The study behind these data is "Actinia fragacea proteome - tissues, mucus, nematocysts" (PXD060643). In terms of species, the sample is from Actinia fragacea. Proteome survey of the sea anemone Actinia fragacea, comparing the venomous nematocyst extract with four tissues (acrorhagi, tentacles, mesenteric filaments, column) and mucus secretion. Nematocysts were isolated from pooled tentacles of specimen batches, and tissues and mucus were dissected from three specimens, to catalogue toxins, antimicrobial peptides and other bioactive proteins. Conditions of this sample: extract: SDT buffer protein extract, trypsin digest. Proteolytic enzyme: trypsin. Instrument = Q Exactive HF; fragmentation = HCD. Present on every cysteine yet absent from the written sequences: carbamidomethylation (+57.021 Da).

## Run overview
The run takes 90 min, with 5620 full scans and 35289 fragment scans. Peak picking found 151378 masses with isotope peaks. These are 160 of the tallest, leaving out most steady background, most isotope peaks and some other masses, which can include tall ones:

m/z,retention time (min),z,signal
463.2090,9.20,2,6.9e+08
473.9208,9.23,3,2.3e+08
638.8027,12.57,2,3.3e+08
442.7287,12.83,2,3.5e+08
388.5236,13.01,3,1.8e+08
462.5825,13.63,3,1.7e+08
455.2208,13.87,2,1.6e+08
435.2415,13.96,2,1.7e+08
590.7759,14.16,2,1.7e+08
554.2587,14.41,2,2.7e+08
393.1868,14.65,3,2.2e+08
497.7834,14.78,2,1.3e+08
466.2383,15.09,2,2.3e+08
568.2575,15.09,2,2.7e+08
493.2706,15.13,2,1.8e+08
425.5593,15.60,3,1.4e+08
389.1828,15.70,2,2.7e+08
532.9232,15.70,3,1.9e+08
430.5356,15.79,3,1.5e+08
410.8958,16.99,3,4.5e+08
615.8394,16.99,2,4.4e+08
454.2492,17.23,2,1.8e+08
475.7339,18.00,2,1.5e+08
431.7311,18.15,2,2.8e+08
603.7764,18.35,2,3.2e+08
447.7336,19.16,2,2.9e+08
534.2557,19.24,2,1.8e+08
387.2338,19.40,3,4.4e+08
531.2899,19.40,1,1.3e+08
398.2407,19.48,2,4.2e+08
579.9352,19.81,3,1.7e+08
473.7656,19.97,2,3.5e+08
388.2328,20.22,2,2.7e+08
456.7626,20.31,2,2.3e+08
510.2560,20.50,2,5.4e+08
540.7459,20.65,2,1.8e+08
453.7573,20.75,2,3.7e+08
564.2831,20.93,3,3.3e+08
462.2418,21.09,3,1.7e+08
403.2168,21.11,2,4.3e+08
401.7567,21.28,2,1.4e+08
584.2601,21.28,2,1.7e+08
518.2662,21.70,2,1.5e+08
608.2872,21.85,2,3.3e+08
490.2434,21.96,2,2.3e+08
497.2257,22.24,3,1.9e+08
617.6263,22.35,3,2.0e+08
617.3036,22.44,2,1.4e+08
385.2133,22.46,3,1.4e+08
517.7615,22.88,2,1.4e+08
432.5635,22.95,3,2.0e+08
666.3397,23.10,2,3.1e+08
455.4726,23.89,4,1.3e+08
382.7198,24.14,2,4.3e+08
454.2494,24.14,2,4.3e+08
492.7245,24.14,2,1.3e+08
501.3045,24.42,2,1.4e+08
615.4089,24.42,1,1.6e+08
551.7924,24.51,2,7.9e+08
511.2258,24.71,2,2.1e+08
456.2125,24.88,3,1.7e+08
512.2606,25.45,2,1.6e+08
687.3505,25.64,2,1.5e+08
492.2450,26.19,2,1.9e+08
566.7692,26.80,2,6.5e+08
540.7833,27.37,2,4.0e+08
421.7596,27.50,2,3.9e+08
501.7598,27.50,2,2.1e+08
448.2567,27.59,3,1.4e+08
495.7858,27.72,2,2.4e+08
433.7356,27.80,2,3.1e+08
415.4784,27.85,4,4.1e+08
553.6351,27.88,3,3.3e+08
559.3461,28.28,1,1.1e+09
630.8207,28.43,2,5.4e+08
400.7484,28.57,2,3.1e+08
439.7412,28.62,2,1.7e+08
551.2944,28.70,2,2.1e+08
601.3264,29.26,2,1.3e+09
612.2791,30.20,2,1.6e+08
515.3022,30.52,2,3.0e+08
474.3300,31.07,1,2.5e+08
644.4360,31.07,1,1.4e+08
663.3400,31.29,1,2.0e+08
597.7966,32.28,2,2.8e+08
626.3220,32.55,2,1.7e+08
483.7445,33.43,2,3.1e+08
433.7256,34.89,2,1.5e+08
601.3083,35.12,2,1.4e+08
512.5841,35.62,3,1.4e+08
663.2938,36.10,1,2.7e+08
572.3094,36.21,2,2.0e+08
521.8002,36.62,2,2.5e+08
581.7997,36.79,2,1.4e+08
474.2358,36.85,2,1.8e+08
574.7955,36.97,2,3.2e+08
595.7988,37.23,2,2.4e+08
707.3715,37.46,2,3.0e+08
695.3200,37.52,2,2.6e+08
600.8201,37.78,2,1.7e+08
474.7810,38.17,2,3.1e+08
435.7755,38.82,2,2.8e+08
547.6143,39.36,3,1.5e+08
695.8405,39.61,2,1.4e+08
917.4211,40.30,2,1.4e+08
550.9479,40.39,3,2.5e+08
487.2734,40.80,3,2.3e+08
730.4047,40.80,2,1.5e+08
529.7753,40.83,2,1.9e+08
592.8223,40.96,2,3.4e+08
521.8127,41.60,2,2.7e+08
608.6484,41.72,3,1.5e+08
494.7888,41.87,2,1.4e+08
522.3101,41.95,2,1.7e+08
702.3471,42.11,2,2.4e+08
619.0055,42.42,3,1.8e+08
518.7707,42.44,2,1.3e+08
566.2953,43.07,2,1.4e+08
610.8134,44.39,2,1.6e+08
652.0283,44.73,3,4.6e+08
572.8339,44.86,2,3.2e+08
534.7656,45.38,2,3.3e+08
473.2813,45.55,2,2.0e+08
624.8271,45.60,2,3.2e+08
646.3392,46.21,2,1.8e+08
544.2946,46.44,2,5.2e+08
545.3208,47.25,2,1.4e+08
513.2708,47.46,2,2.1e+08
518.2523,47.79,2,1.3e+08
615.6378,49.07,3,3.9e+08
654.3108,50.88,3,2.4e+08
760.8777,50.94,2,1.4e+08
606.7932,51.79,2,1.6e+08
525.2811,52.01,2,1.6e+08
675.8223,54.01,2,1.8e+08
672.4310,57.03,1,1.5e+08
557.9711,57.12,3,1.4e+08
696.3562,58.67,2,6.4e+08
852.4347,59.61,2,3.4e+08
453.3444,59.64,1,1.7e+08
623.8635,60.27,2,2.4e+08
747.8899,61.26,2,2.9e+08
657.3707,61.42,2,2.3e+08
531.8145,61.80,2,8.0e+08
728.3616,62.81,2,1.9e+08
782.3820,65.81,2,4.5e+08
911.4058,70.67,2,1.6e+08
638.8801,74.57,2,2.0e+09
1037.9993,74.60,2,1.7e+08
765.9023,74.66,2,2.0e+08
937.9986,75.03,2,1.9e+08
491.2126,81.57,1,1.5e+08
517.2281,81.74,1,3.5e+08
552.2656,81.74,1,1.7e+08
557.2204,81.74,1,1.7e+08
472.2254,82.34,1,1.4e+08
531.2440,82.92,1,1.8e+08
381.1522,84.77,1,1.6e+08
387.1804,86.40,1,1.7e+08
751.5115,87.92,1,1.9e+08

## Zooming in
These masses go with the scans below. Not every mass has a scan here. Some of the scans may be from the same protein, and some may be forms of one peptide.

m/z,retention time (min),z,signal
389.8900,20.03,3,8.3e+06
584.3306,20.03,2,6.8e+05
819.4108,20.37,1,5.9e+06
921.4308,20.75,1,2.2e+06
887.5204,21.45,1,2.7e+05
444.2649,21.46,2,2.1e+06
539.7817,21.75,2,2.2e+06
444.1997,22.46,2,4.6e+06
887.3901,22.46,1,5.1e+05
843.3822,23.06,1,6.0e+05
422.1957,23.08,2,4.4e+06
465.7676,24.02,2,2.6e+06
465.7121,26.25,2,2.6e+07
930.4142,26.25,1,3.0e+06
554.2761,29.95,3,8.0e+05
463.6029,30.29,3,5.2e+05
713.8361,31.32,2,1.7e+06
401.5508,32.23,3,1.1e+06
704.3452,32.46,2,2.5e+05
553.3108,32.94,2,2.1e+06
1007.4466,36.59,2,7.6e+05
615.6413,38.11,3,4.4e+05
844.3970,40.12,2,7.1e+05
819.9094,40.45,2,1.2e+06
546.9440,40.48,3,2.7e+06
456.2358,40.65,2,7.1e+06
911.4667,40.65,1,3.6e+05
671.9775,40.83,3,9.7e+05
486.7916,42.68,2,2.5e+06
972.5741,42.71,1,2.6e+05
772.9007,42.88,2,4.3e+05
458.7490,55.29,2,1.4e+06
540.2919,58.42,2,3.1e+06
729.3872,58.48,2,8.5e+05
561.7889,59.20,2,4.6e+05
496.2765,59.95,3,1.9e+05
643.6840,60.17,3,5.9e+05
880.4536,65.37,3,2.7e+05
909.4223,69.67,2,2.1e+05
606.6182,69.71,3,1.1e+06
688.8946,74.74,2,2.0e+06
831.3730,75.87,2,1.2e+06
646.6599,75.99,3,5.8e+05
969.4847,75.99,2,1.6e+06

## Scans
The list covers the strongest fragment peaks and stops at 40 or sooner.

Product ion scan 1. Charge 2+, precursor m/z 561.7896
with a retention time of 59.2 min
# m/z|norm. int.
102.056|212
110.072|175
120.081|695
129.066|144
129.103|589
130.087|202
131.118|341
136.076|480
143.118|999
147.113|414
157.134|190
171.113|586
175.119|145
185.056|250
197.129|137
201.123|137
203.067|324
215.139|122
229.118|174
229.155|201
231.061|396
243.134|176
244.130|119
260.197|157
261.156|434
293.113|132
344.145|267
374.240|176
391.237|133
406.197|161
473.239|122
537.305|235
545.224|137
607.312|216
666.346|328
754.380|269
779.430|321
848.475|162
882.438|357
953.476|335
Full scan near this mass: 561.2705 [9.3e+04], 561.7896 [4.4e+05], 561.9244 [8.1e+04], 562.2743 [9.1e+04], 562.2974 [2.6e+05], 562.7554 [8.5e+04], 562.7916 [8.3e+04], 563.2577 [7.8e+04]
Ions assigned: immonium E = 102.056, y1-H2O = 129.103, y1-NH3 = 130.087, immonium Y = 136.076, y1 = 147.113, a2 = 203.067, b2 = 231.061, y2-NH3 = 244.130, y2 = 261.156, b3 = 344.145, y3 = 374.240, internal LEY = 406.197, y4 = 537.305, y5 = 666.346, y6 = 779.430
Likeliest peptide: DDLLEYINK
Chance of being right: 99%
Source protein: Mitochondrial-processing peptidase subunit beta (LOC116305449, A0A6P8IZ41, Actinia tenebrosa)

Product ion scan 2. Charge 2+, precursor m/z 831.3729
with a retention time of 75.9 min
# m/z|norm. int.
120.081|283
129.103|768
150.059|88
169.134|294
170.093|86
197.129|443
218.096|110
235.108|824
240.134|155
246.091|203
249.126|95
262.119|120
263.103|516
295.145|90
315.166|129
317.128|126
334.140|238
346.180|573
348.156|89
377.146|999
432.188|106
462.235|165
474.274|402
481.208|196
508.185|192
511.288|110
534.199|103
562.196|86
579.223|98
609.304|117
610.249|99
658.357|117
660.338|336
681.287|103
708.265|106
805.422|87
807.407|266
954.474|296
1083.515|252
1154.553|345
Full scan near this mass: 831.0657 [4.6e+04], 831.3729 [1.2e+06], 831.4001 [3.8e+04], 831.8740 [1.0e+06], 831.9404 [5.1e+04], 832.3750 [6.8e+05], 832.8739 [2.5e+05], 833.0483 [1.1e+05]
Ions assigned: immonium F = 120.081, y1 = 150.059, internal PV-CO = 169.134, internal PV = 197.129, internal NM-CO = 218.096, a2 = 235.108, internal NM = 246.091, y2 = 249.126, internal FN = 262.119, b2 = 263.103, internal FF = 295.145, internal GEK = 315.166, internal NMA = 317.128, internal FGE = 334.140, y3 = 346.180, internal AEF = 348.156, b3 = 377.146, internal FGEK = 462.235, y4 = 474.274, internal EFFG = 481.208, b4 = 508.185, b5-NH3 = 562.196, b5 = 579.223, y6 = 660.338, b6 = 708.265, y7 = 807.407, y8 = 954.474, y9 = 1083.515, y10 = 1154.553
Likeliest peptide: DFNMAEFFGEKPVM
Chance of being right: 99%
Source protein: Uncharacterized protein LOC116306116 (LOC116306116, A0A6P8IXB5, Actinia tenebrosa)

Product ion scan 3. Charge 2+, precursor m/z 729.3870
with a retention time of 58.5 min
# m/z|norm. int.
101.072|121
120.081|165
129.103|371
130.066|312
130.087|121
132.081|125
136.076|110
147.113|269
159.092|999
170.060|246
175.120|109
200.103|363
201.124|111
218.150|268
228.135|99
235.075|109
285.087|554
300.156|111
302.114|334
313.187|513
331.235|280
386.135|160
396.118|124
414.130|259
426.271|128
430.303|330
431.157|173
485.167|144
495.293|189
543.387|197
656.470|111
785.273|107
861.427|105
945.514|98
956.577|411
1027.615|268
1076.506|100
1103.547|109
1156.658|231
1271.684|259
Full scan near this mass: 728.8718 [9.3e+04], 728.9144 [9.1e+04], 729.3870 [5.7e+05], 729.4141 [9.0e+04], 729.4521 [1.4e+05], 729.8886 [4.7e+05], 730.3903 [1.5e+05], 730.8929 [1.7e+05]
Ions assigned: y1-H2O = 129.103, y1-NH3 = 130.087, y1 = 147.113, immonium W = 159.092, y2-NH3 = 201.124, y2 = 218.150, b2 = 302.114, y3 = 331.235, y4 = 430.303, b3 = 431.157, y5 = 543.387, y6 = 656.470, b7-NH3 = 785.273, y9 = 956.577, y10 = 1027.615, y11 = 1156.658, y12 = 1271.684
Likeliest peptide: WDEAGNEIIVLAK
Chance of being right: 99%
Source protein: Catenin alpha-2-like (LOC116299831, A0A6P8IB19, Actinia tenebrosa)

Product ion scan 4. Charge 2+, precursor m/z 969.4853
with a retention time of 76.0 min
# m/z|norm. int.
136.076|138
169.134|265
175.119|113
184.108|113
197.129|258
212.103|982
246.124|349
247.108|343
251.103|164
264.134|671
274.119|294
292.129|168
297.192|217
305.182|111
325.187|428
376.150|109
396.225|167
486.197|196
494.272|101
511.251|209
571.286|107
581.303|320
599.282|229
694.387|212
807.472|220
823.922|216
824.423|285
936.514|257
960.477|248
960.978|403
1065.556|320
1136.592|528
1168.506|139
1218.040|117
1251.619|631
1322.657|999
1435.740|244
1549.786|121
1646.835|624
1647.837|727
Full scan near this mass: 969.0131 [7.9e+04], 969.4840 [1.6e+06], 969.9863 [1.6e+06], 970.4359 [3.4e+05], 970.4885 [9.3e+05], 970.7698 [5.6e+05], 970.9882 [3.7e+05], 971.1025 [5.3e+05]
Ions assigned: immonium Y = 136.076, y1 = 175.119, internal PN-CO = 184.108, internal PN = 212.103, a2 = 264.134, b2-H2O = 274.119, b2 = 292.129, internal PNI = 325.187, internal PNIA = 396.225, b4-NH3 = 486.197, y4 = 494.272, internal PNIAD = 511.251, y5 = 581.303, b5-NH3 = 599.282, y6 = 694.387, y7 = 807.472, y15++ = 823.922, y15++ isotope = 824.423, y8 = 936.514, prec-H2O++ = 960.477, prec-NH3++ = 960.978, y9 = 1065.556, y10 = 1136.592, y11 = 1251.619, y12 = 1322.657, y13 = 1435.740, y14 = 1549.786, y15 = 1646.835, y15 isotope = 1647.837
Likeliest peptide: QYPNIADAEELLSTAFR
Chance of being right: 99%
Source protein: Uncharacterized protein LOC116306116 (LOC116306116, A0A6P8IXB5, Actinia tenebrosa)

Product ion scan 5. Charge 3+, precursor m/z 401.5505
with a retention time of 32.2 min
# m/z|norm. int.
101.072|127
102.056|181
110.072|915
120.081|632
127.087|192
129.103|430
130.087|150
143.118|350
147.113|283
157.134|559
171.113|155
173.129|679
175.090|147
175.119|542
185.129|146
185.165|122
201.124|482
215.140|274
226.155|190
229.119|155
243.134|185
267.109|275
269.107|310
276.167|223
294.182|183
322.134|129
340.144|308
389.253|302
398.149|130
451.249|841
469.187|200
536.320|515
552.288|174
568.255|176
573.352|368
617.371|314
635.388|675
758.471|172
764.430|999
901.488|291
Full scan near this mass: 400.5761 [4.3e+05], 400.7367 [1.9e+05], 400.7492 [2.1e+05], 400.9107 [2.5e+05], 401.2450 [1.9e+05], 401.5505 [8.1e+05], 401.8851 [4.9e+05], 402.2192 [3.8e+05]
Ions assigned: immonium E = 102.056, immonium H = 110.072, immonium F = 120.081, a2 = 143.118, b2 = 171.113, y1 = 175.119, internal EV-CO = 201.124, internal LT = 215.140, internal EV = 229.119, internal HE = 267.109, internal MH = 269.107, y2 = 276.167, internal AMH = 340.144, y3 = 389.253, internal MHE = 398.149, y7++ = 451.249, internal AMHE = 469.187, y4 = 536.320, y9++ = 552.288, b5 = 568.255, y5 = 635.388, y6 = 764.430, y7 = 901.488
Likeliest peptide: VAMHEVFLTR
Chance of being right: 99%
Source protein: Sorting nexin (LOC116301225, A0A6P8IHR3, Actinia tenebrosa)

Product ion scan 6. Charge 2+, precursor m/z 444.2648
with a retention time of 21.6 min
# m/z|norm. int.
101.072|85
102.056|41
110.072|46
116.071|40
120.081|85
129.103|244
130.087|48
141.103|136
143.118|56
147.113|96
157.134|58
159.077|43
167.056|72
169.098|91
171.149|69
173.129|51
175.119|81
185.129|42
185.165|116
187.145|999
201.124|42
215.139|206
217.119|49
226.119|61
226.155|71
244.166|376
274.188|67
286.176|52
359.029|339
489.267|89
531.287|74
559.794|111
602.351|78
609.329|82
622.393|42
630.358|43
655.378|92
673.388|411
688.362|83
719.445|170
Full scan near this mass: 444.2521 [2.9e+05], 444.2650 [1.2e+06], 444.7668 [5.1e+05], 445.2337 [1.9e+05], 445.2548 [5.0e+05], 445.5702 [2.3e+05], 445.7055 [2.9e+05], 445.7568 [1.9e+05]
Ions assigned: y1-H2O = 129.103, y1-NH3 = 130.087, y1 = 147.113, internal IA-CO = 157.134, internal GT = 159.077, internal LS-CO = 173.129, internal IA = 185.129, a2 = 187.145, internal LS = 201.124, b2 = 215.139, y2-H2O = 226.155, y2 = 244.166, b3 = 286.176, y5 = 489.267, y6 = 602.351, y7-H2O = 655.378, y7 = 673.388
Likeliest peptide: TIALSGTPK
Chance of being right: 99%
Source protein: Unconventional myosin-XVIIIa-like (LOC116286766, A0A6P8H9N8, Actinia tenebrosa)

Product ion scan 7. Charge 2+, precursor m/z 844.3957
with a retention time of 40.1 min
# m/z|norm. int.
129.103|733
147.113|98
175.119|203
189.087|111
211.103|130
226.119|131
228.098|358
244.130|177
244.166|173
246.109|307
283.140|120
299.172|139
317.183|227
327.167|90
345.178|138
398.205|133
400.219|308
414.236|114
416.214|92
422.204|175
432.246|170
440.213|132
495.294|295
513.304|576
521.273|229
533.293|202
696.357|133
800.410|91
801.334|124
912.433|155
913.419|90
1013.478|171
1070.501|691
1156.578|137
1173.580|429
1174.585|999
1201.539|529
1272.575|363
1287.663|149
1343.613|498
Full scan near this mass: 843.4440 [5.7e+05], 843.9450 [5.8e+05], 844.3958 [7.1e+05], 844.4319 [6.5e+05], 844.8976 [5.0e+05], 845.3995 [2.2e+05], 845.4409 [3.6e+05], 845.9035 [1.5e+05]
Ions assigned: y1-H2O = 129.103, y1 = 147.113, b2 = 189.087, b3-H2O = 228.098, y2-H2O = 244.130, b3 = 246.109, internal GVAA = 299.172, a4 = 317.183, b4-H2O = 327.167, b4 = 345.178, b5-H2O = 398.205, y4-H2O = 414.236, b5 = 416.214, y4 = 432.246, y5 = 533.293, y6 = 696.357, y8 = 912.433, y9 = 1013.478, y10 = 1070.501, y11 = 1201.539, y12 = 1272.575, y13 = 1343.613
Likeliest peptide: STGVAAMGTSEYTGLDK
Chance of being right: 99%
Source protein: Sorting nexin (LOC116301225, A0A6P8IHR3, Actinia tenebrosa)

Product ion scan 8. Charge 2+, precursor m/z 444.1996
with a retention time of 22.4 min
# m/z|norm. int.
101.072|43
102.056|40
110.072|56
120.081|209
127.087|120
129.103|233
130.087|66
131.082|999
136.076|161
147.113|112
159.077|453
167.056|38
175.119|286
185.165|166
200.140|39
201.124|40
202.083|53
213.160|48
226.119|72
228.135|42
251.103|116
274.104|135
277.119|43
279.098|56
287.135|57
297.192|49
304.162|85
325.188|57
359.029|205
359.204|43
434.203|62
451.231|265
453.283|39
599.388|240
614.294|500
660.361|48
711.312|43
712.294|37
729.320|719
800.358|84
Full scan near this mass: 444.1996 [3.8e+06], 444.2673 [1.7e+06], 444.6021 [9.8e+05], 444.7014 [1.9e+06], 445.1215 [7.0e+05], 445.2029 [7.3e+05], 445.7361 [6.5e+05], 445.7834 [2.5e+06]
Ions assigned: immonium E = 102.056, immonium F = 120.081, a2 = 131.082, immonium Y = 136.076, b2 = 159.077, y1 = 175.119, internal DY-CO = 251.103, b3 = 274.104, internal FE = 277.119, internal DY = 279.098, y2-NH3 = 287.135, y2 = 304.162, y3-NH3 = 434.203, y3 = 451.231, y4 = 614.294, y5-H2O = 711.312, y5-NH3 = 712.294, y5 = 729.320, y6 = 800.358
Likeliest peptide: SADYFER
Chance of being right: 99%
Source protein: Sorting nexin (LOC116301225, A0A6P8IHR3, Actinia tenebrosa)

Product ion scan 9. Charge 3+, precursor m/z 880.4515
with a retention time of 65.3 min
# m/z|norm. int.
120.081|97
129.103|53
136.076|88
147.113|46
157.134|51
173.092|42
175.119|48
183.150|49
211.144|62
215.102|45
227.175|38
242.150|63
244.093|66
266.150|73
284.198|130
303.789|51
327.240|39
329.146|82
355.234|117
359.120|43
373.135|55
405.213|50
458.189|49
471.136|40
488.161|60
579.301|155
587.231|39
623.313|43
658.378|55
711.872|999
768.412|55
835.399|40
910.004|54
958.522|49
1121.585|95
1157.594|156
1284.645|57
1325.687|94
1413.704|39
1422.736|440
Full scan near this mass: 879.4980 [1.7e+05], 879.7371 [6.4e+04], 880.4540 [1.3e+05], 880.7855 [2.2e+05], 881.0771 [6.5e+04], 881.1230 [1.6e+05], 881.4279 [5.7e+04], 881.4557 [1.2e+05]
Ions assigned: immonium F = 120.081, immonium Y = 136.076, y1 = 175.119, internal IP-CO = 183.150, internal IP = 211.144, b2 = 215.102, internal II = 227.175, internal AGI = 242.150, internal NE = 244.093, internal PPA = 266.150, internal GII = 284.198, b3 = 329.146, internal AGII = 355.234, internal DNE = 359.120, internal NEE = 373.135, internal YAGI = 405.213, b4 = 458.189, internal DNEE = 488.161, y10++ = 579.301, b5 = 587.231, y5 = 623.313, y13++ = 711.872, y14++ = 768.412, y7 = 835.399, y17++ = 910.004, y10 = 1157.594, y12 = 1325.687, y13 = 1422.736
Likeliest peptide: VDNEEYAGIIIPPAPPKPDFDVSR
Chance of being right: 99%
Source protein: Sorting nexin (LOC116301225, A0A6P8IHR3, Actinia tenebrosa)

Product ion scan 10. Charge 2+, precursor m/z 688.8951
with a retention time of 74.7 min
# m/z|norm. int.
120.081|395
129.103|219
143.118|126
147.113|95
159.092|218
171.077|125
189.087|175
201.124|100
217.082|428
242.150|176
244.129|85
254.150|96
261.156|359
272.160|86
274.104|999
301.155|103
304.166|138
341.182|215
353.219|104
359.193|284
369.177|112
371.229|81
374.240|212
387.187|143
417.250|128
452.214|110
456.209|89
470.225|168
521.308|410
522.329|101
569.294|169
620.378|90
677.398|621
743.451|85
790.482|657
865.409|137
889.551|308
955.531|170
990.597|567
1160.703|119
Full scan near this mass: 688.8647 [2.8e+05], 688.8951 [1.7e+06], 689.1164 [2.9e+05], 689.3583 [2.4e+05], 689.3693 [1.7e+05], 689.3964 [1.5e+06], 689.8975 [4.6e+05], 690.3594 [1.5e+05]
Ions assigned: no assignments
Likeliest peptide: no confident match

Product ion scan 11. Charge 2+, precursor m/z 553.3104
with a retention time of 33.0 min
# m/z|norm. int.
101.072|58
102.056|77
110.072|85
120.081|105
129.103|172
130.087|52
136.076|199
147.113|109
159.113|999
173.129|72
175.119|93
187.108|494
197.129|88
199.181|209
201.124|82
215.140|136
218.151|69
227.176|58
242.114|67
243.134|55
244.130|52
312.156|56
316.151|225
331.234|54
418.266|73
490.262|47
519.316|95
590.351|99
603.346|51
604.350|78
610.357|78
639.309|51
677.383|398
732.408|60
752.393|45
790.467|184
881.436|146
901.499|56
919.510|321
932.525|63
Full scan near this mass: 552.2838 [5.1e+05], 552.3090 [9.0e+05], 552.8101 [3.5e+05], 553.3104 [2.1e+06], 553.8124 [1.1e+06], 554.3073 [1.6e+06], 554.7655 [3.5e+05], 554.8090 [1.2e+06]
Ions assigned: immonium E = 102.056, y1-H2O = 129.103, y1-NH3 = 130.087, y1 = 147.113, a2 = 159.113, b2 = 187.108, y2-NH3 = 201.124, internal EI-CO = 215.140, y2 = 218.151, internal EI = 243.134, b3 = 316.151, y3 = 331.234, y4 = 418.266, y5 = 519.316, y6 = 590.351, y7 = 677.383, y8 = 790.467, y9-H2O = 901.499, y9 = 919.510
Likeliest peptide: SVEISATSLAK
Chance of being right: 99%
Source protein: Catenin alpha-2-like (LOC116299831, A0A6P8IB19, Actinia tenebrosa)

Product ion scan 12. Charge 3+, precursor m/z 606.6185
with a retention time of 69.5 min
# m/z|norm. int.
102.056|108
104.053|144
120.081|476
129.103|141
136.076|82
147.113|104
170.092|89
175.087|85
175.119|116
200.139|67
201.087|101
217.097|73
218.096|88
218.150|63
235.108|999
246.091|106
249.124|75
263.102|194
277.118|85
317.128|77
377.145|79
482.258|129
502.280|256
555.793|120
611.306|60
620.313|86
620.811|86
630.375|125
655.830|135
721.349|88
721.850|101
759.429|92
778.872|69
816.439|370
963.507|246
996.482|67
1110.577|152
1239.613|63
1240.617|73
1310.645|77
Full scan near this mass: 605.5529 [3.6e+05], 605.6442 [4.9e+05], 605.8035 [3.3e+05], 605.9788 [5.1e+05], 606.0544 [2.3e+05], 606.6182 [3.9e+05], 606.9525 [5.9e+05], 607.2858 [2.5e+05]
Against scan 2, the neutral mass is about 156.10 Da heavier. Recurring here: that scan's b2 and b3. Moved by the same mass: scan 2's y3 to 502.280 (y4 here), y4 to 630.375 (y5 here), y6 to 816.439 (y7 here), y7 to 963.507 (y8 here), y8 to 1110.577 (y9 here).
Ions assigned: immonium E = 102.056, immonium M = 104.053, immonium F = 120.081, y1 = 175.119, internal AE = 201.087, internal NM-CO = 218.096, a2 = 235.108, internal NM = 246.091, internal EF-CO = 249.124, b2 = 263.102, internal EF = 277.118, internal NMA = 317.128, b3 = 377.145, y8++ = 482.258, y4 = 502.280, y9++ = 555.793, y10-H2O++ = 611.306, y10++ = 620.313, y10++ isotope = 620.811, y5 = 630.375, y11++ = 655.830, y12++ = 721.349, y12++ isotope = 721.850, y7 = 816.439, y8 = 963.507, y9 = 1110.577, y10 = 1239.613, y10 isotope = 1240.617, y11 = 1310.645
Likeliest peptide: DFNMAEFFGEKPVMR
Chance of being right: 99%
Source protein: Uncharacterized protein LOC116306116 (LOC116306116, A0A6P8IXB5, Actinia tenebrosa)

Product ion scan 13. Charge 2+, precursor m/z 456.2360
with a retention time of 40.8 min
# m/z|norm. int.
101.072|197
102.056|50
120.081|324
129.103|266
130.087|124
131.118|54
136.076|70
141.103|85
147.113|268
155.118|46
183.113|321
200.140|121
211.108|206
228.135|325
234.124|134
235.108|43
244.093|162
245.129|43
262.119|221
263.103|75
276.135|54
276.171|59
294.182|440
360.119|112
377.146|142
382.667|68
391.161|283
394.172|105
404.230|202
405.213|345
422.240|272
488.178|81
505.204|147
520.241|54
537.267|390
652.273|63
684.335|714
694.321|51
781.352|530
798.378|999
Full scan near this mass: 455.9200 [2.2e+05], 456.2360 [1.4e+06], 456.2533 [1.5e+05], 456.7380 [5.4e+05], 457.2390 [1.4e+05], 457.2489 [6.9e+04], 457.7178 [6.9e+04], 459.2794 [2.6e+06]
Ions assigned: immonium Q = 101.072, immonium F = 120.081, y1-H2O = 129.103, y1-NH3 = 130.087, y1 = 147.113, a2 = 200.140, b2-NH3 = 211.108, b2 = 228.135, internal NF-CO = 234.124, internal FD-CO = 235.108, internal DQ = 244.093, internal NF = 262.119, internal FD = 263.103, internal QF = 276.135, y2-H2O = 276.171, y2 = 294.182, internal NFD = 377.146, internal FDQ = 391.161, y3-H2O = 404.230, y3-NH3 = 405.213, y3 = 422.240, internal NFDQ = 505.204, y4-NH3 = 520.241, y4 = 537.267, y5 = 684.335, y6-NH3 = 781.352, y6 = 798.378
Likeliest peptide: INFDQFK
Chance of being right: 99%
Source protein: Tubulin polymerization-promoting protein family member 2-like (LOC116298759, A0A6P8I5G1, Actinia tenebrosa)

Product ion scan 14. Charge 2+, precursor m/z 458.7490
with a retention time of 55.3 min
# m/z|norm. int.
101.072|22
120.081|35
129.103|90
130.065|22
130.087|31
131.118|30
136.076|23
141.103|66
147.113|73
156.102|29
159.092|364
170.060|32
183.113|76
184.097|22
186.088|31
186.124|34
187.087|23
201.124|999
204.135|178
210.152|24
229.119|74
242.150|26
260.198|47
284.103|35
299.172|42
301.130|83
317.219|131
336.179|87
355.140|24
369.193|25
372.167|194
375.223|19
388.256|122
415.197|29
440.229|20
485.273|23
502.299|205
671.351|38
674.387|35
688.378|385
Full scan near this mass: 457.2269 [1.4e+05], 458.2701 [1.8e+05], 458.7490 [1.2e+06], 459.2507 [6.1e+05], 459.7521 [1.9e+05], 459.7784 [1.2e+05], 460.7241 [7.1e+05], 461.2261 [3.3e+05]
Ions assigned: y1-H2O = 129.103, y1-NH3 = 130.087, y1 = 147.113, immonium W = 159.092, internal NA = 186.088, y2-H2O = 186.124, a2 = 201.124, y2 = 204.135, b2 = 229.119, internal ALG = 242.150, internal NAL = 299.172, internal WN = 301.130, y3 = 317.219, y6-NH3++ = 336.179, internal WNA = 372.167, y4 = 388.256, b3 = 415.197, y5-NH3 = 485.273, y5 = 502.299, y6-NH3 = 671.351, y6 = 688.378
Likeliest peptide: DLWNALGK
Chance of being right: 99%
Source protein: Aminopeptidase (LOC116296265, A0A6P8I5A7, Actinia tenebrosa)

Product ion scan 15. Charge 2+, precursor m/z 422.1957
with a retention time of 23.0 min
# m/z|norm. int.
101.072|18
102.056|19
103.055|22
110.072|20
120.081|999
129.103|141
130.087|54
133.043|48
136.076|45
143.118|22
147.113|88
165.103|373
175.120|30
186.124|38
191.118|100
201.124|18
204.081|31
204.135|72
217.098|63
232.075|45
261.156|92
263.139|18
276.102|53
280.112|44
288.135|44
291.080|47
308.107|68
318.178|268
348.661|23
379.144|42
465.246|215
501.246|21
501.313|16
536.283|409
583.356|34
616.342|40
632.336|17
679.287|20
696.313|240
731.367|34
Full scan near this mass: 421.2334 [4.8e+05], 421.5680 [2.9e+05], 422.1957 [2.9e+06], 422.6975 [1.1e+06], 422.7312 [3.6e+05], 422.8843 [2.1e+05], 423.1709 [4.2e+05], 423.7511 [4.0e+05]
Ions assigned: immonium F = 120.081, y1-H2O = 129.103, y1-NH3 = 130.087, immonium C(cam) = 133.043, y1 = 147.113, y2-H2O = 186.124, internal CA-CO = 204.081, y2 = 204.135, internal CA = 232.075, y3 = 261.156, a2 = 280.112, b2 = 308.107, y4 = 318.178, y7++ = 348.661, b3 = 379.144, y5 = 465.246, y6 = 536.283, y7-NH3 = 679.287, y7 = 696.313
Likeliest peptide: FCAFGGGK
Chance of being right: 99%
Source protein: Tubulin polymerization-promoting protein family member 2-like (LOC116298759, A0A6P8I5G1, Actinia tenebrosa)

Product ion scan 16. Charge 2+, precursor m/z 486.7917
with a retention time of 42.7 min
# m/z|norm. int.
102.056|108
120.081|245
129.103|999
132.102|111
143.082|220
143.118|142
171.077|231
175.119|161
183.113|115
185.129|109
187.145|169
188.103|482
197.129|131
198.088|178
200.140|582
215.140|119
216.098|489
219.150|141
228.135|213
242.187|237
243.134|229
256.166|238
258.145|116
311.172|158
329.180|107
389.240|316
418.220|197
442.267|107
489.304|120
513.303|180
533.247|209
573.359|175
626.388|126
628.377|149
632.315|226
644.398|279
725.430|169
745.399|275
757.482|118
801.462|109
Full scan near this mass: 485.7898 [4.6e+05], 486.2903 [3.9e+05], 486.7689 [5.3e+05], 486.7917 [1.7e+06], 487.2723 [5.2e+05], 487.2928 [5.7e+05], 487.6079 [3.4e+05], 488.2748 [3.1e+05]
Ions assigned: immonium E = 102.056, y1 = 132.102, a2 = 188.103, b2-H2O = 198.088, b2 = 216.098, y2-H2O = 243.134, internal LAA = 256.166, b3-H2O = 311.172, b3 = 329.180, y3 = 389.240, internal ALKE = 442.267, y5 = 573.359, y6-H2O = 626.388, y6 = 644.398, y7 = 757.482
Likeliest peptide: NTLAALKEI
Chance of being right: 99%
Source protein: Sorting nexin (LOC116301225, A0A6P8IHR3, Actinia tenebrosa)

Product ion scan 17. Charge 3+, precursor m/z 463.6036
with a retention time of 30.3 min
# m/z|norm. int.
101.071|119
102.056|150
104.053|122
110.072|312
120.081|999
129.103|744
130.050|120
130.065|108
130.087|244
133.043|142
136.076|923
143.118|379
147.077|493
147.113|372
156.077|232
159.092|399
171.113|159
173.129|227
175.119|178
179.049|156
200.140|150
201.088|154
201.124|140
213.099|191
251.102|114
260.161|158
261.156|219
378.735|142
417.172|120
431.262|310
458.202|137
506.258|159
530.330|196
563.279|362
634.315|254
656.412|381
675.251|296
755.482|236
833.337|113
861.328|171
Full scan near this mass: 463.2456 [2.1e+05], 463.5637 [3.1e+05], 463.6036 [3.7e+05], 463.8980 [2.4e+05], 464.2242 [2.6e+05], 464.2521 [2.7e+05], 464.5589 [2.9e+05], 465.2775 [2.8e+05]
Ions assigned: immonium F = 120.081, y1-H2O = 129.103, y1-NH3 = 130.087, y1 = 147.113, y6 = 506.258, y7 = 563.279, y8 = 634.315, b6 = 656.412, b7 = 755.482
Likeliest peptide: KPFIIGVAGGSASGK
Chance of being right: 90%
Source protein: uridine/cytidine kinase (LOC116288210, A0A6P8H5Y1, Actinia tenebrosa)
Apparently also in the isolation window: DRADCGWVGINK/3 at m/z 464.22, with y2 = 261.156, y4 = 431.262, b4 = 458.202, y5 = 530.330, b6 = 675.251, b7 = 861.328

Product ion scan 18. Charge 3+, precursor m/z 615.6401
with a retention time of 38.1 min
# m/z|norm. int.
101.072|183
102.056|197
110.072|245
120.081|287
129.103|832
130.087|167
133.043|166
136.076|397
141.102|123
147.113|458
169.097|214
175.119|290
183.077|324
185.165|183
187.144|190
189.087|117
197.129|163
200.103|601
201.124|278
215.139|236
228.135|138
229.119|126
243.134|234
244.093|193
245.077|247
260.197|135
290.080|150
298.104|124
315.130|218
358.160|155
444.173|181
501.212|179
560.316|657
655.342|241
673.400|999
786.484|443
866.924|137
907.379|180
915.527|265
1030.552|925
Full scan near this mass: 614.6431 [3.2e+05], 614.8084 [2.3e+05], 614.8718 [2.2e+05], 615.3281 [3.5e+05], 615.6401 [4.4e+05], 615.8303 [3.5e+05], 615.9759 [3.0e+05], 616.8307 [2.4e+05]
Ions assigned: immonium E = 102.056, y1-H2O = 129.103, y1-NH3 = 130.087, immonium C(cam) = 133.043, y1 = 147.113, a2 = 201.124, b2 = 229.119, y2 = 260.197, b6 = 655.342, y7 = 907.379
Likeliest peptide: DLKPSNIAVNEDCELK
Chance of being right: 90%
Source protein: mitogen-activated protein kinase (LOC116289446, A0A6P8H765, Actinia tenebrosa)

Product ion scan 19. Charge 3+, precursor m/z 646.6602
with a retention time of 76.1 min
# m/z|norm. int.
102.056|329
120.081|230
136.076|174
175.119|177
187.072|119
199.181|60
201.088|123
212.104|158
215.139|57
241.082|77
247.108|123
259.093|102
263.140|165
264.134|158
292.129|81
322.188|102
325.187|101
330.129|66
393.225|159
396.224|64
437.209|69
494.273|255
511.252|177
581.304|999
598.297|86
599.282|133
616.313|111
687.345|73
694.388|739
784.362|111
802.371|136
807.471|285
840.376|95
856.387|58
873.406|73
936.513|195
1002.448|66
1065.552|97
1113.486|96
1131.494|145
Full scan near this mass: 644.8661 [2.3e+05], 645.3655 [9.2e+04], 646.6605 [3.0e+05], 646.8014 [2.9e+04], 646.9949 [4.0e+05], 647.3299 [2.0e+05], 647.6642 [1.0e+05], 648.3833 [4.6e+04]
The same neutral mass as scan 4, at another charge and at about the same time. The peaks in common include that scan's b2, y1, y4, y5, y6, y7, y8 and y9.
Ions assigned: immonium E = 102.056, immonium F = 120.081, immonium Y = 136.076, y1 = 175.119, internal AD = 187.072, internal AE = 201.088, internal PN = 212.104, internal EE-H2O = 241.082, internal EE = 259.093, a2 = 264.134, b2 = 292.129, y2 = 322.188, internal PNI = 325.187, internal AEE = 330.129, y3 = 393.225, internal PNIA = 396.224, y4 = 494.273, internal PNIAD = 511.252, y5 = 581.304, b5-H2O = 598.297, b5-NH3 = 599.282, b5 = 616.313, b6 = 687.345, y6 = 694.388, b7-H2O = 784.362, b7 = 802.371, y7 = 807.471, b8-NH3 = 856.387, b8 = 873.406, y8 = 936.513, b9 = 1002.448, y9 = 1065.552, b10-H2O = 1113.486, b10 = 1131.494
Likeliest peptide: QYPNIADAEELLSTAFR
Chance of being right: 99%
Source protein: Uncharacterized protein LOC116306116 (LOC116306116, A0A6P8IXB5, Actinia tenebrosa)

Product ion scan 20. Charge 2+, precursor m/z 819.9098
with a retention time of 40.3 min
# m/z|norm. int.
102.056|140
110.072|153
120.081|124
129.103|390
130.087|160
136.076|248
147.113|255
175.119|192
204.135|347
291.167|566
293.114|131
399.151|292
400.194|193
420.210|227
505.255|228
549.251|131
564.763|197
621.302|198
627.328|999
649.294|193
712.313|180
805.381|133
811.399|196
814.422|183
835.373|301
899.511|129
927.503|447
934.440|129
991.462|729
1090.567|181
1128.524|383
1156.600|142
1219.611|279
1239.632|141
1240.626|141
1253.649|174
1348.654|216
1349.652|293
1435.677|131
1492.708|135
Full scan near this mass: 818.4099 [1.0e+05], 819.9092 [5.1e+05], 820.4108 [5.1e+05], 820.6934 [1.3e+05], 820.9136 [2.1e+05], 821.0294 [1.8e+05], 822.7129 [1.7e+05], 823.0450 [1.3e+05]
Ions assigned: immonium E = 102.056, immonium F = 120.081, y1-H2O = 129.103, y1-NH3 = 130.087, immonium Y = 136.076, y1 = 147.113, y2 = 204.135, y3 = 291.167, internal YE = 293.114, b3 = 400.194, y4 = 420.210, y5 = 549.251, y6 = 712.313, prec-NH3++ = 811.399, b7 = 814.422, a8 = 899.511, b8 = 927.503, b9 = 1090.567, b10 = 1219.611, y11 = 1239.632, y11 isotope = 1240.626, b11 = 1348.654, b11 isotope = 1349.652, b12 = 1435.677, b13 = 1492.708
Likeliest peptide: NERPFGLIYEESGK
Chance of being right: 99%
Source protein: Uncharacterized protein LOC116306116 (LOC116306116, A0A6P8IXB5, Actinia tenebrosa)

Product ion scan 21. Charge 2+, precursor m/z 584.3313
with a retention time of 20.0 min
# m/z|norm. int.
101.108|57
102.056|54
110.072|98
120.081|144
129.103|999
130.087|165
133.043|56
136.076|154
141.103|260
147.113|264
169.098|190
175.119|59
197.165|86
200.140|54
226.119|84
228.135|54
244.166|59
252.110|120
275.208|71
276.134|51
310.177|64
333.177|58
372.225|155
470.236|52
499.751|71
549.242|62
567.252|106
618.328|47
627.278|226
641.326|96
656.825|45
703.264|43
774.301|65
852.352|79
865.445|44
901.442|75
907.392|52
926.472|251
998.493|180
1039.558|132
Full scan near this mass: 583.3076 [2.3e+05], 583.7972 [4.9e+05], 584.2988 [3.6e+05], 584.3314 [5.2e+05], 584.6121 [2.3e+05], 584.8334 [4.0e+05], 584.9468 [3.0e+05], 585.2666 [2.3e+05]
Ions assigned: a1 = 101.108, immonium F = 120.081, y1-H2O = 129.103, y1-NH3 = 130.087, y1 = 147.113, y2 = 275.208, b5 = 618.328, y7 = 926.472, y8 = 1039.558
Likeliest peptide: KINFDQFKK
Chance of being right: 99%
Source protein: Tubulin polymerization-promoting protein family member 2-like (LOC116298759, A0A6P8I5G1, Actinia tenebrosa)

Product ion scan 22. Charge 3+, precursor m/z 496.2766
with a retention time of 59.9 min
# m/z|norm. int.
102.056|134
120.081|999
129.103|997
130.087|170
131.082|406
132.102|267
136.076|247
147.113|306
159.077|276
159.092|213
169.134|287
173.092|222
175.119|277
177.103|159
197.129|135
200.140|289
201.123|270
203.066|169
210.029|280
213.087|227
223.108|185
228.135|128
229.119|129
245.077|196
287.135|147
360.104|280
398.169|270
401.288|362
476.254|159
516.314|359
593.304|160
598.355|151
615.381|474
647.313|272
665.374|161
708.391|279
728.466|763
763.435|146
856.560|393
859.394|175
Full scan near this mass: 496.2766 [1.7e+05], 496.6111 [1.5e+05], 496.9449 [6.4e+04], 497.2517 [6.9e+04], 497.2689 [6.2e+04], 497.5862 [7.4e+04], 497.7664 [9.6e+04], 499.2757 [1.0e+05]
Ions assigned: immonium E = 102.056, a2 = 131.082, b2 = 159.077, y1 = 175.119, internal DED = 360.104, y3 = 401.288, y4 = 516.314, y5-NH3 = 598.355, y5 = 615.381, y12++ = 708.391, y6 = 728.466, y7 = 856.560
Likeliest peptide: ASDEDLKLVDLLR
Chance of being right: 99%
Source protein: Sorting nexin (LOC116301225, A0A6P8IHR3, Actinia tenebrosa)

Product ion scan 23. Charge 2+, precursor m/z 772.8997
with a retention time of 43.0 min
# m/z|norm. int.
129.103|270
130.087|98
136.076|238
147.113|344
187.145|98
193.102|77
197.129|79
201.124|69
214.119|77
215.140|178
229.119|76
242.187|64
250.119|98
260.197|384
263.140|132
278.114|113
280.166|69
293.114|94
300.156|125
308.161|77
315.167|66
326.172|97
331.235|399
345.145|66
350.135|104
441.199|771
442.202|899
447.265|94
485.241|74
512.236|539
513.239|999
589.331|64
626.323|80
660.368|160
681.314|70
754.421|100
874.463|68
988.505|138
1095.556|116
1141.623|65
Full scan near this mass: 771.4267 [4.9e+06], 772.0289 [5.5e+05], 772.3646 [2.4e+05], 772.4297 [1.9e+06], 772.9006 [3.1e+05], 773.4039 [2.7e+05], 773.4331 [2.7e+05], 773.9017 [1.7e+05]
Ions assigned: y1-H2O = 129.103, y1-NH3 = 130.087, y1 = 147.113, a2 = 187.145, b2-H2O = 197.129, b2 = 215.140, y6 = 589.331, y7 = 660.368, y9 = 874.463, y10 = 988.505
Likeliest peptide: LTNDLNDVAGNLGTK
Chance of being right: 90%
Source protein: Unconventional myosin-XVIIIa-like (LOC116286766, A0A6P8H9N8, Actinia tenebrosa)

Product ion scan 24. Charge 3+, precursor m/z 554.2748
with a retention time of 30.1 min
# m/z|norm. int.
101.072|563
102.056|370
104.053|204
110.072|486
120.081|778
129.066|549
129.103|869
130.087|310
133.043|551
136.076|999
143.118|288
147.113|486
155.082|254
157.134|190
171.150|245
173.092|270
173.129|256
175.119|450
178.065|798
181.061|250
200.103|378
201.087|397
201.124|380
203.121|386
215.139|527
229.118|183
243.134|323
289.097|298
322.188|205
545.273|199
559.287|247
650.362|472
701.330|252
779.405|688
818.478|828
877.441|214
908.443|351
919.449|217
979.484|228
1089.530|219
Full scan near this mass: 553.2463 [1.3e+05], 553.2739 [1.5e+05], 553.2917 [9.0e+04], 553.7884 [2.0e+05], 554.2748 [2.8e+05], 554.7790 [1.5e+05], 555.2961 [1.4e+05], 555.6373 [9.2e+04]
Ions assigned: immonium Q = 101.072, immonium E = 102.056, y1 = 175.119, a2 = 215.139, b2 = 243.134, y12-NH3++ = 701.330, y8 = 919.449
Likeliest peptide: LEQELESAKDDVER
Chance of being right: 60%
Could also be: none of these - 40%
Source protein: Unconventional myosin-XVIIIa-like (LOC116286766, A0A6P8H9N8, Actinia tenebrosa), if the peptide is right

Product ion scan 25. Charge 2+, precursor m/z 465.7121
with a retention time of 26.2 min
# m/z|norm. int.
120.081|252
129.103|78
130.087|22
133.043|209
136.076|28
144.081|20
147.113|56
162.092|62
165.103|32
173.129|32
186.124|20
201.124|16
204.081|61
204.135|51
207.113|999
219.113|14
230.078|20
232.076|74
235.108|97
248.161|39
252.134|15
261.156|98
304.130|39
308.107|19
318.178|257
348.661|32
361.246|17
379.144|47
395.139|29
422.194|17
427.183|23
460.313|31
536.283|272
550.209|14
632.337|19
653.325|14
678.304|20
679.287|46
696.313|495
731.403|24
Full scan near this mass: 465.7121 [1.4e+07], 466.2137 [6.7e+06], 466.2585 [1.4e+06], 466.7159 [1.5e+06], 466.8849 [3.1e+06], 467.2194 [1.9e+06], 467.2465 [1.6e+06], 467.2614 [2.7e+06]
Relative to scan 15, this peptide measures about 87.03 Da heavier. The peaks in common include scan 15's y1, y2, y3, y4, y6, y7 and y7++. Moved by the same mass: that scan's b2 to 395.139 (b3 here).
Ions assigned: immonium F = 120.081, y1-H2O = 129.103, y1-NH3 = 130.087, immonium C(cam) = 133.043, y1 = 147.113, y2-H2O = 186.124, internal CA-CO = 204.081, y2 = 204.135, a2 = 207.113, internal AF = 219.113, internal CA = 232.076, b2 = 235.108, y3 = 261.156, internal FC = 308.107, y4 = 318.178, y7++ = 348.661, internal FCA = 379.144, b3 = 395.139, y8++ = 422.194, y6 = 536.283, y7-NH3 = 679.287, y7 = 696.313
Likeliest peptide: SFCAFGGGK
Chance of being right: 99%
Source protein: Tubulin polymerization-promoting protein family member 2-like (LOC116298759, A0A6P8I5G1, Actinia tenebrosa)

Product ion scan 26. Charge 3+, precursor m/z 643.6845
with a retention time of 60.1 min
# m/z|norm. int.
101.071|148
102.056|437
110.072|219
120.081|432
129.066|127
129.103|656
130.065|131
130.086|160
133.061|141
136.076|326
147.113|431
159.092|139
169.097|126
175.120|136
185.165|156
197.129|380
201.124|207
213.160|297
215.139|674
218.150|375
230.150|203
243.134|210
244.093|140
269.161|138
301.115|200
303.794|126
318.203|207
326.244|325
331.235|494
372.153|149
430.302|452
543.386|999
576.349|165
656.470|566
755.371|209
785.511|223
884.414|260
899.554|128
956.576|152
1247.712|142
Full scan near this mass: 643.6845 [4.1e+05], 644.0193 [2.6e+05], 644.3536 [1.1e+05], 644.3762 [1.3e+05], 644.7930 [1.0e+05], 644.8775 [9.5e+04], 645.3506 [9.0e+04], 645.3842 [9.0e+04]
Compared with scan 3, this peptide measures about 471.27 Da heavier. The peaks in common include that scan's y1, y2, y3, y4, y5, y6 and y9.
Ions assigned: internal AG-CO = 101.071, a1 = 102.056, internal AG = 129.066, y1-H2O = 129.103, y1-NH3 = 130.086, y1 = 147.113, immonium W = 159.092, internal IV-CO = 185.165, y2-NH3 = 201.124, internal IV = 213.160, a2 = 215.139, y2 = 218.150, internal TK = 230.150, b2 = 243.134, internal NE = 244.093, internal GNE = 301.115, internal IIV = 326.244, y3 = 331.235, internal EAGN = 372.153, y4 = 430.302, y5 = 543.386, y6 = 656.470, b6-H2O = 755.371, y7 = 785.511, b7-H2O = 884.414, y8 = 899.554, y9 = 956.576
Likeliest peptide: ELTKWDEAGNEIIVLAK
Chance of being right: 99%
Source protein: Catenin alpha-2-like (LOC116299831, A0A6P8IB19, Actinia tenebrosa)

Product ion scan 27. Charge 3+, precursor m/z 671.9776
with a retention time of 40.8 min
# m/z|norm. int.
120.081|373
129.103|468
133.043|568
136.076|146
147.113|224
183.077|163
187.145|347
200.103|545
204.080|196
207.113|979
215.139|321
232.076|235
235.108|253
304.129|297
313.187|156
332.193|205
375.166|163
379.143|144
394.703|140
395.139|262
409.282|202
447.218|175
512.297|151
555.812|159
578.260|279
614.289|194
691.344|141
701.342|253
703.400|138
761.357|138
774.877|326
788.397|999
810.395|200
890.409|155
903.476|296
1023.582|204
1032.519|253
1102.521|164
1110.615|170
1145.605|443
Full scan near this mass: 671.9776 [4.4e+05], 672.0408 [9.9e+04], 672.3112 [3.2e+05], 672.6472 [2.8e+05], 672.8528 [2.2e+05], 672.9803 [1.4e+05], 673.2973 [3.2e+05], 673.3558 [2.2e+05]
Relative to scan 25, this peptide measures about 1083.50 Da heavier. Shared peaks include scan 25's b2, b3 and y1. Moved by the same mass, divided by the ion's charge: that scan's y7++ to 890.409 (y17++ here).
Ions assigned: immonium F = 120.081, y1-H2O = 129.103, immonium C(cam) = 133.043, y1 = 147.113, internal AQ = 200.103, internal CA-CO = 204.080, a2 = 207.113, internal CA = 232.076, b2 = 235.108, y3 = 332.193, internal FCA = 379.143, y7++ = 394.703, b3 = 395.139, y4 = 447.218, y5 = 578.260, y6 = 691.344, y14++ = 701.342, y15++ = 774.877, y7 = 788.397, y16++ = 810.395, y17++ = 890.409, y10 = 1102.521
Likeliest peptide: SFCAFGGGKDAQPLMDNAK
Chance of being right: 99%
Source protein: Tubulin polymerization-promoting protein family member 2-like (LOC116298759, A0A6P8I5G1, Actinia tenebrosa)

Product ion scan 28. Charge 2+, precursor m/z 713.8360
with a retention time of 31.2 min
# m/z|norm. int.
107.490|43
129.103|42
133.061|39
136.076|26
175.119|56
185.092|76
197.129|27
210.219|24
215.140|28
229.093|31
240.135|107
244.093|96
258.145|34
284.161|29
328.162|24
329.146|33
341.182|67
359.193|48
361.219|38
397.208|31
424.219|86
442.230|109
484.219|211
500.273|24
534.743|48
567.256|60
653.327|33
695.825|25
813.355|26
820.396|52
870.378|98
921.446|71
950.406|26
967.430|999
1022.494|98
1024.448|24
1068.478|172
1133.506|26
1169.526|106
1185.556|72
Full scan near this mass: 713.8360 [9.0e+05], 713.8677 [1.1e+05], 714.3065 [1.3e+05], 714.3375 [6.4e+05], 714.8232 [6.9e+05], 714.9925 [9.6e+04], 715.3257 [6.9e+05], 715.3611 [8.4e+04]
Ions assigned: immonium Y = 136.076, y1 = 175.119, internal LT-H2O = 197.129, internal LT = 215.140, b3-H2O = 240.135, b3 = 258.145, b4-H2O = 341.182, b4 = 359.193, y3 = 361.219, b5-H2O = 442.230, y8++ = 484.219, y9++ = 534.743, y5 = 653.327, y6 = 813.355, y7 = 870.378, y8-NH3 = 950.406, y8 = 967.430, y9 = 1068.478, y10 = 1169.526
Likeliest peptide: GSLTTPGCYESVR
Chance of being right: 99%
Source protein: Carbonic anhydrase (LOC116306277, A0A6P8IXM9, Actinia tenebrosa)
Apparently also in the isolation window: DQYTTTEVNMAR/2 at m/z 714.82, with b2 = 244.093, y7 = 820.396, y8 = 921.446, y9 = 1022.494, y10 = 1185.556

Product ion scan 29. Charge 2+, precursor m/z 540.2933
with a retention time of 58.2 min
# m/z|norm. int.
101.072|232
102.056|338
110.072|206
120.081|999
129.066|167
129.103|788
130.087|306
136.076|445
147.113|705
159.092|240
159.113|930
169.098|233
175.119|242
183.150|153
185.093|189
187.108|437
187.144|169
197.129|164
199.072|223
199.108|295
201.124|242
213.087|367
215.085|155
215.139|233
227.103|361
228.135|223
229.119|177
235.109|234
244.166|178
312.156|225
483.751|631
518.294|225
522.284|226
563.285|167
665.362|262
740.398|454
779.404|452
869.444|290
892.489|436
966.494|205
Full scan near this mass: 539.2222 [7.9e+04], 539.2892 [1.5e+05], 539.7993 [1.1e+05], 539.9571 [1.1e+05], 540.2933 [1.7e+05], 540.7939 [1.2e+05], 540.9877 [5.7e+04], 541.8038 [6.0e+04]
Ions assigned: immonium E = 102.056, immonium F = 120.081, y1-H2O = 129.103, y1-NH3 = 130.087, y1 = 147.113, a2 = 183.150, y8++ = 483.751, y6 = 740.398, y7 = 869.444, y8 = 966.494
Likeliest peptide: LPEFVEAFK
Chance of being right: 99%
Source protein: Uncharacterized protein LOC116288820 (LOC116288820, A0A6P8H8G8, Actinia tenebrosa)

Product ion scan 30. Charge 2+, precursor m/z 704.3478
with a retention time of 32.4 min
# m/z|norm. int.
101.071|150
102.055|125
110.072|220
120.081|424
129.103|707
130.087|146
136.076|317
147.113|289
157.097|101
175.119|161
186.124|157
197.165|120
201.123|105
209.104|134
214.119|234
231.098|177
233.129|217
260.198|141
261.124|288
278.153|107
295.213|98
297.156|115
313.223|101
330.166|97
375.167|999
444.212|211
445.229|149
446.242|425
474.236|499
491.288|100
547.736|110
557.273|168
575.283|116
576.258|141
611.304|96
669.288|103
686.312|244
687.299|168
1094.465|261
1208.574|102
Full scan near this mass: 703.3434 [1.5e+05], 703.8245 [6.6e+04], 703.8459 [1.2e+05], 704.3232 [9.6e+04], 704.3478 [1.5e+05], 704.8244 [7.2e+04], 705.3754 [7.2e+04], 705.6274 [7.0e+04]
Ions assigned: immonium E = 102.055, immonium F = 120.081, y1-H2O = 129.103, y1-NH3 = 130.087, y1 = 147.113, y2-NH3 = 261.124, y2 = 278.153, b3-H2O = 295.213, b3 = 313.223, y4 = 446.242, y9++ = 547.736, y5-H2O = 557.273, y5 = 575.283, y9 = 1094.465
Likeliest peptide: KALPCFDEPAMK at M+1
Chance of being right: 90%
Source protein: Aminopeptidase (LOC116296265, A0A6P8I5A7, Actinia tenebrosa)

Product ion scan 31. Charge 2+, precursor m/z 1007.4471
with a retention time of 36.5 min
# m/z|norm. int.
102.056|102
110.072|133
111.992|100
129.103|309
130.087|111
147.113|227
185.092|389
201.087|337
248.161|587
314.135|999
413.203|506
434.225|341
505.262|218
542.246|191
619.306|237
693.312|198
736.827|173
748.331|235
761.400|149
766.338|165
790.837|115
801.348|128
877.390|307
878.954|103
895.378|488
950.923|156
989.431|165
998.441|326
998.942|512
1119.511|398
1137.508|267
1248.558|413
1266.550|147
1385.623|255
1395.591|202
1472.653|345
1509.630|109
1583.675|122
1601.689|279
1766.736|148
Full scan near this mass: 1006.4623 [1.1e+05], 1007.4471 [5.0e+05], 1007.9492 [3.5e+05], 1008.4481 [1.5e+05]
Ions assigned: immonium E = 102.056, immonium H = 110.072, y1-H2O = 129.103, y1-NH3 = 130.087, y1 = 147.113, b2 = 185.092, internal AE = 201.087, y2 = 248.161, b3 = 314.135, b4 = 413.203, y4 = 434.225, y5 = 505.262, b5 = 542.246, y6 = 619.306, y12++ = 693.312, y13++ = 736.827, b7-H2O = 748.331, b7 = 766.338, b14++ = 790.837, y14++ = 801.348, y8 = 877.390, b8 = 895.378, y17++ = 950.923, prec-H2O++ = 998.441, prec-NH3++ = 998.942, y10 = 1119.511, b10 = 1137.508, y11 = 1248.558, b11 = 1266.550, y12 = 1385.623, b12 = 1395.591, y13 = 1472.653, b13 = 1509.630, y14-H2O = 1583.675, y14 = 1601.689, b16 = 1766.736
Likeliest peptide: (+42.01)-AAEVESHEIEEENAGETK
Chance of being right: 99%
Source protein: Density-regulated protein (LOC116292627, A0A6P8HLK4, Actinia tenebrosa)

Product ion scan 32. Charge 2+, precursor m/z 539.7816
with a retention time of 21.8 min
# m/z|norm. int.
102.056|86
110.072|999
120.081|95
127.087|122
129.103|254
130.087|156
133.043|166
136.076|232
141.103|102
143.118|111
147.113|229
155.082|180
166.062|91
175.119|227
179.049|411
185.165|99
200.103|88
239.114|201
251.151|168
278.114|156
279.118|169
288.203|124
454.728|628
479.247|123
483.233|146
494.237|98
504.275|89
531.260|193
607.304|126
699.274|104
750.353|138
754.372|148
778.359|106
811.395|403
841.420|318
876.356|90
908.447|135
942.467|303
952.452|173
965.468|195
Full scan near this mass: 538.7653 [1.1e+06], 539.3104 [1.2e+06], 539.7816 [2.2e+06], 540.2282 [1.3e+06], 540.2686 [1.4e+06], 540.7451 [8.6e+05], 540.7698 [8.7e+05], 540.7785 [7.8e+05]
Ions assigned: immonium F = 120.081, y1-H2O = 129.103, y1-NH3 = 130.087, a2 = 143.118, y1 = 147.113, y9++ = 454.728, y5 = 479.247, y10++ = 483.233, y6 = 607.304, y7 = 754.372, y8 = 811.395, y9 = 908.447, y10 = 965.468
Likeliest peptide: IGPGFQTSGSK
Chance of being right: 99%
Source protein: glutamate carboxypeptidase II (LOC116300231, A0A6P8IBY5, Actinia tenebrosa)

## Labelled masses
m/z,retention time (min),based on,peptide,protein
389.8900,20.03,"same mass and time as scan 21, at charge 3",KINFDQFKK,Tubulin polymerization-promoting protein family member 2-like (A0A6P8I5G1)
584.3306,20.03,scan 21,KINFDQFKK,Tubulin polymerization-promoting protein family member 2-like (A0A6P8I5G1)
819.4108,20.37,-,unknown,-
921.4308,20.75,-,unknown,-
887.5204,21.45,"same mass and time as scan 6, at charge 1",TIALSGTPK,Unconventional myosin-XVIIIa-like (A0A6P8H9N8)
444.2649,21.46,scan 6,TIALSGTPK,Unconventional myosin-XVIIIa-like (A0A6P8H9N8)
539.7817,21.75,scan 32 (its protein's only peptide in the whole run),IGPGFQTSGSK,glutamate carboxypeptidase II (A0A6P8IBY5) (rests on one peptide)
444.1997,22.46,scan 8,SADYFER,Sorting nexin (A0A6P8IHR3)
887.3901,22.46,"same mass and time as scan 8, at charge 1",SADYFER,Sorting nexin (A0A6P8IHR3)
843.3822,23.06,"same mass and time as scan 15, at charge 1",FCAFGGGK,Tubulin polymerization-promoting protein family member 2-like (A0A6P8I5G1)
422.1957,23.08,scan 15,FCAFGGGK,Tubulin polymerization-promoting protein family member 2-like (A0A6P8I5G1)
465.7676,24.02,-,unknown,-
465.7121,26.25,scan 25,SFCAFGGGK,Tubulin polymerization-promoting protein family member 2-like (A0A6P8I5G1)
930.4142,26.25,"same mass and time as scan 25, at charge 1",SFCAFGGGK,Tubulin polymerization-promoting protein family member 2-like (A0A6P8I5G1)
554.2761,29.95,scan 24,LEQELESAKDDVER (uncertain),"Unconventional myosin-XVIIIa-like (A0A6P8H9N8), if the peptide is right"
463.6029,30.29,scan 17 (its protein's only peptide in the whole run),KPFIIGVAGGSASGK,uridine/cytidine kinase (A0A6P8H5Y1) (rests on one peptide)
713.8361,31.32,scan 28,GSLTTPGCYESVR,Carbonic anhydrase (A0A6P8IXM9)
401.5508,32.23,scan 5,VAMHEVFLTR,Sorting nexin (A0A6P8IHR3)
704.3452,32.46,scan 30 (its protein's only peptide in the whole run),KALPCFDEPAMK at M+1,Aminopeptidase (A0A6P8I5A7) (rests on one peptide)
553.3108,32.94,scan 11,SVEISATSLAK,Catenin alpha-2-like (A0A6P8IB19)
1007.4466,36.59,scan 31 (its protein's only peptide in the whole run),(+42.01)-AAEVESHEIEEENAGETK,Density-regulated protein (A0A6P8HLK4) (rests on one peptide)
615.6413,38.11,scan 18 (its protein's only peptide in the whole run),DLKPSNIAVNEDCELK,mitogen-activated protein kinase (A0A6P8H765) (rests on one peptide)
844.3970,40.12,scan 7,STGVAAMGTSEYTGLDK,Sorting nexin (A0A6P8IHR3)
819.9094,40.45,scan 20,NERPFGLIYEESGK,Uncharacterized protein LOC116306116 (A0A6P8IXB5)
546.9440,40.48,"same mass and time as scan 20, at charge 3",NERPFGLIYEESGK,Uncharacterized protein LOC116306116 (A0A6P8IXB5)
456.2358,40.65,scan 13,INFDQFK,Tubulin polymerization-promoting protein family member 2-like (A0A6P8I5G1)
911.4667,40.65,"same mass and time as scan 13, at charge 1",INFDQFK,Tubulin polymerization-promoting protein family member 2-like (A0A6P8I5G1)
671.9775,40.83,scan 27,SFCAFGGGKDAQPLMDNAK,Tubulin polymerization-promoting protein family member 2-like (A0A6P8I5G1)
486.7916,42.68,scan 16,NTLAALKEI,Sorting nexin (A0A6P8IHR3)
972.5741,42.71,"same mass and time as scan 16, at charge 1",NTLAALKEI,Sorting nexin (A0A6P8IHR3)
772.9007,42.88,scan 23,LTNDLNDVAGNLGTK,Unconventional myosin-XVIIIa-like (A0A6P8H9N8)
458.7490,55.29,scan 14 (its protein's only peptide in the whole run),DLWNALGK,Aminopeptidase (A0A6P8I5A7) (rests on one peptide)
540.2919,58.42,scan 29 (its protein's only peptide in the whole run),LPEFVEAFK,Uncharacterized protein LOC116288820 (A0A6P8H8G8) (rests on one peptide)
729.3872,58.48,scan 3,WDEAGNEIIVLAK,Catenin alpha-2-like (A0A6P8IB19)
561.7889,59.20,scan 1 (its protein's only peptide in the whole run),DDLLEYINK,Mitochondrial-processing peptidase subunit beta (A0A6P8IZ41) (rests on one peptide)
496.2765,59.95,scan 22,ASDEDLKLVDLLR,Sorting nexin (A0A6P8IHR3)
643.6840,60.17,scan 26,ELTKWDEAGNEIIVLAK,Catenin alpha-2-like (A0A6P8IB19)
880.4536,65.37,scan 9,VDNEEYAGIIIPPAPPKPDFDVSR,Sorting nexin (A0A6P8IHR3)
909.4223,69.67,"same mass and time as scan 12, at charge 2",DFNMAEFFGEKPVMR,Uncharacterized protein LOC116306116 (A0A6P8IXB5)
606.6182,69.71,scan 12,DFNMAEFFGEKPVMR,Uncharacterized protein LOC116306116 (A0A6P8IXB5)
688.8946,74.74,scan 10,unknown,-
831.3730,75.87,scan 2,DFNMAEFFGEKPVM,Uncharacterized protein LOC116306116 (A0A6P8IXB5)
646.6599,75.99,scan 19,QYPNIADAEELLSTAFR,Uncharacterized protein LOC116306116 (A0A6P8IXB5)
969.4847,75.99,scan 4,QYPNIADAEELLSTAFR,Uncharacterized protein LOC116306116 (A0A6P8IXB5)

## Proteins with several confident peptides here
- Scans 2, 4, 12, 19 and 20: 4 peptides of Uncharacterized protein LOC116306116 (LOC116306116, A0A6P8IXB5, Actinia tenebrosa). These scans cover residues 205-218, 354-368 and 528-544 of its 558 residues.
- Scans 3, 11 and 26: 3 peptides of Catenin alpha-2-like (LOC116299831, A0A6P8IB19, Actinia tenebrosa). These scans cover residues 597-607 and 1065-1081 of its 1272 residues.
- Scans 5, 7, 8, 9, 16 and 22: 6 peptides of Sorting nexin (LOC116301225, A0A6P8IHR3, Actinia tenebrosa). These scans cover residues 78-101, 138-147, 246-262, 267-273, 282-294 and 394-402 of its 402 residues.
- Scans 6 and 23: 2 peptides of Unconventional myosin-XVIIIa-like (LOC116286766, A0A6P8H9N8, Actinia tenebrosa). These scans cover residues 220-228 and 1642-1656 of its 2206 residues. Scan 24 may belong here too.
- Scans 13, 15, 21, 25 and 27: 5 peptides of Tubulin polymerization-promoting protein family member 2-like (LOC116298759, A0A6P8I5G1, Actinia tenebrosa). These scans cover residues 12-30 and 66-74 of its 171 residues.
- Scans 14 and 30: 2 peptides of Aminopeptidase (LOC116296265, A0A6P8I5A7, Actinia tenebrosa). These scans cover residues 245-256 and 536-543 of its 971 residues.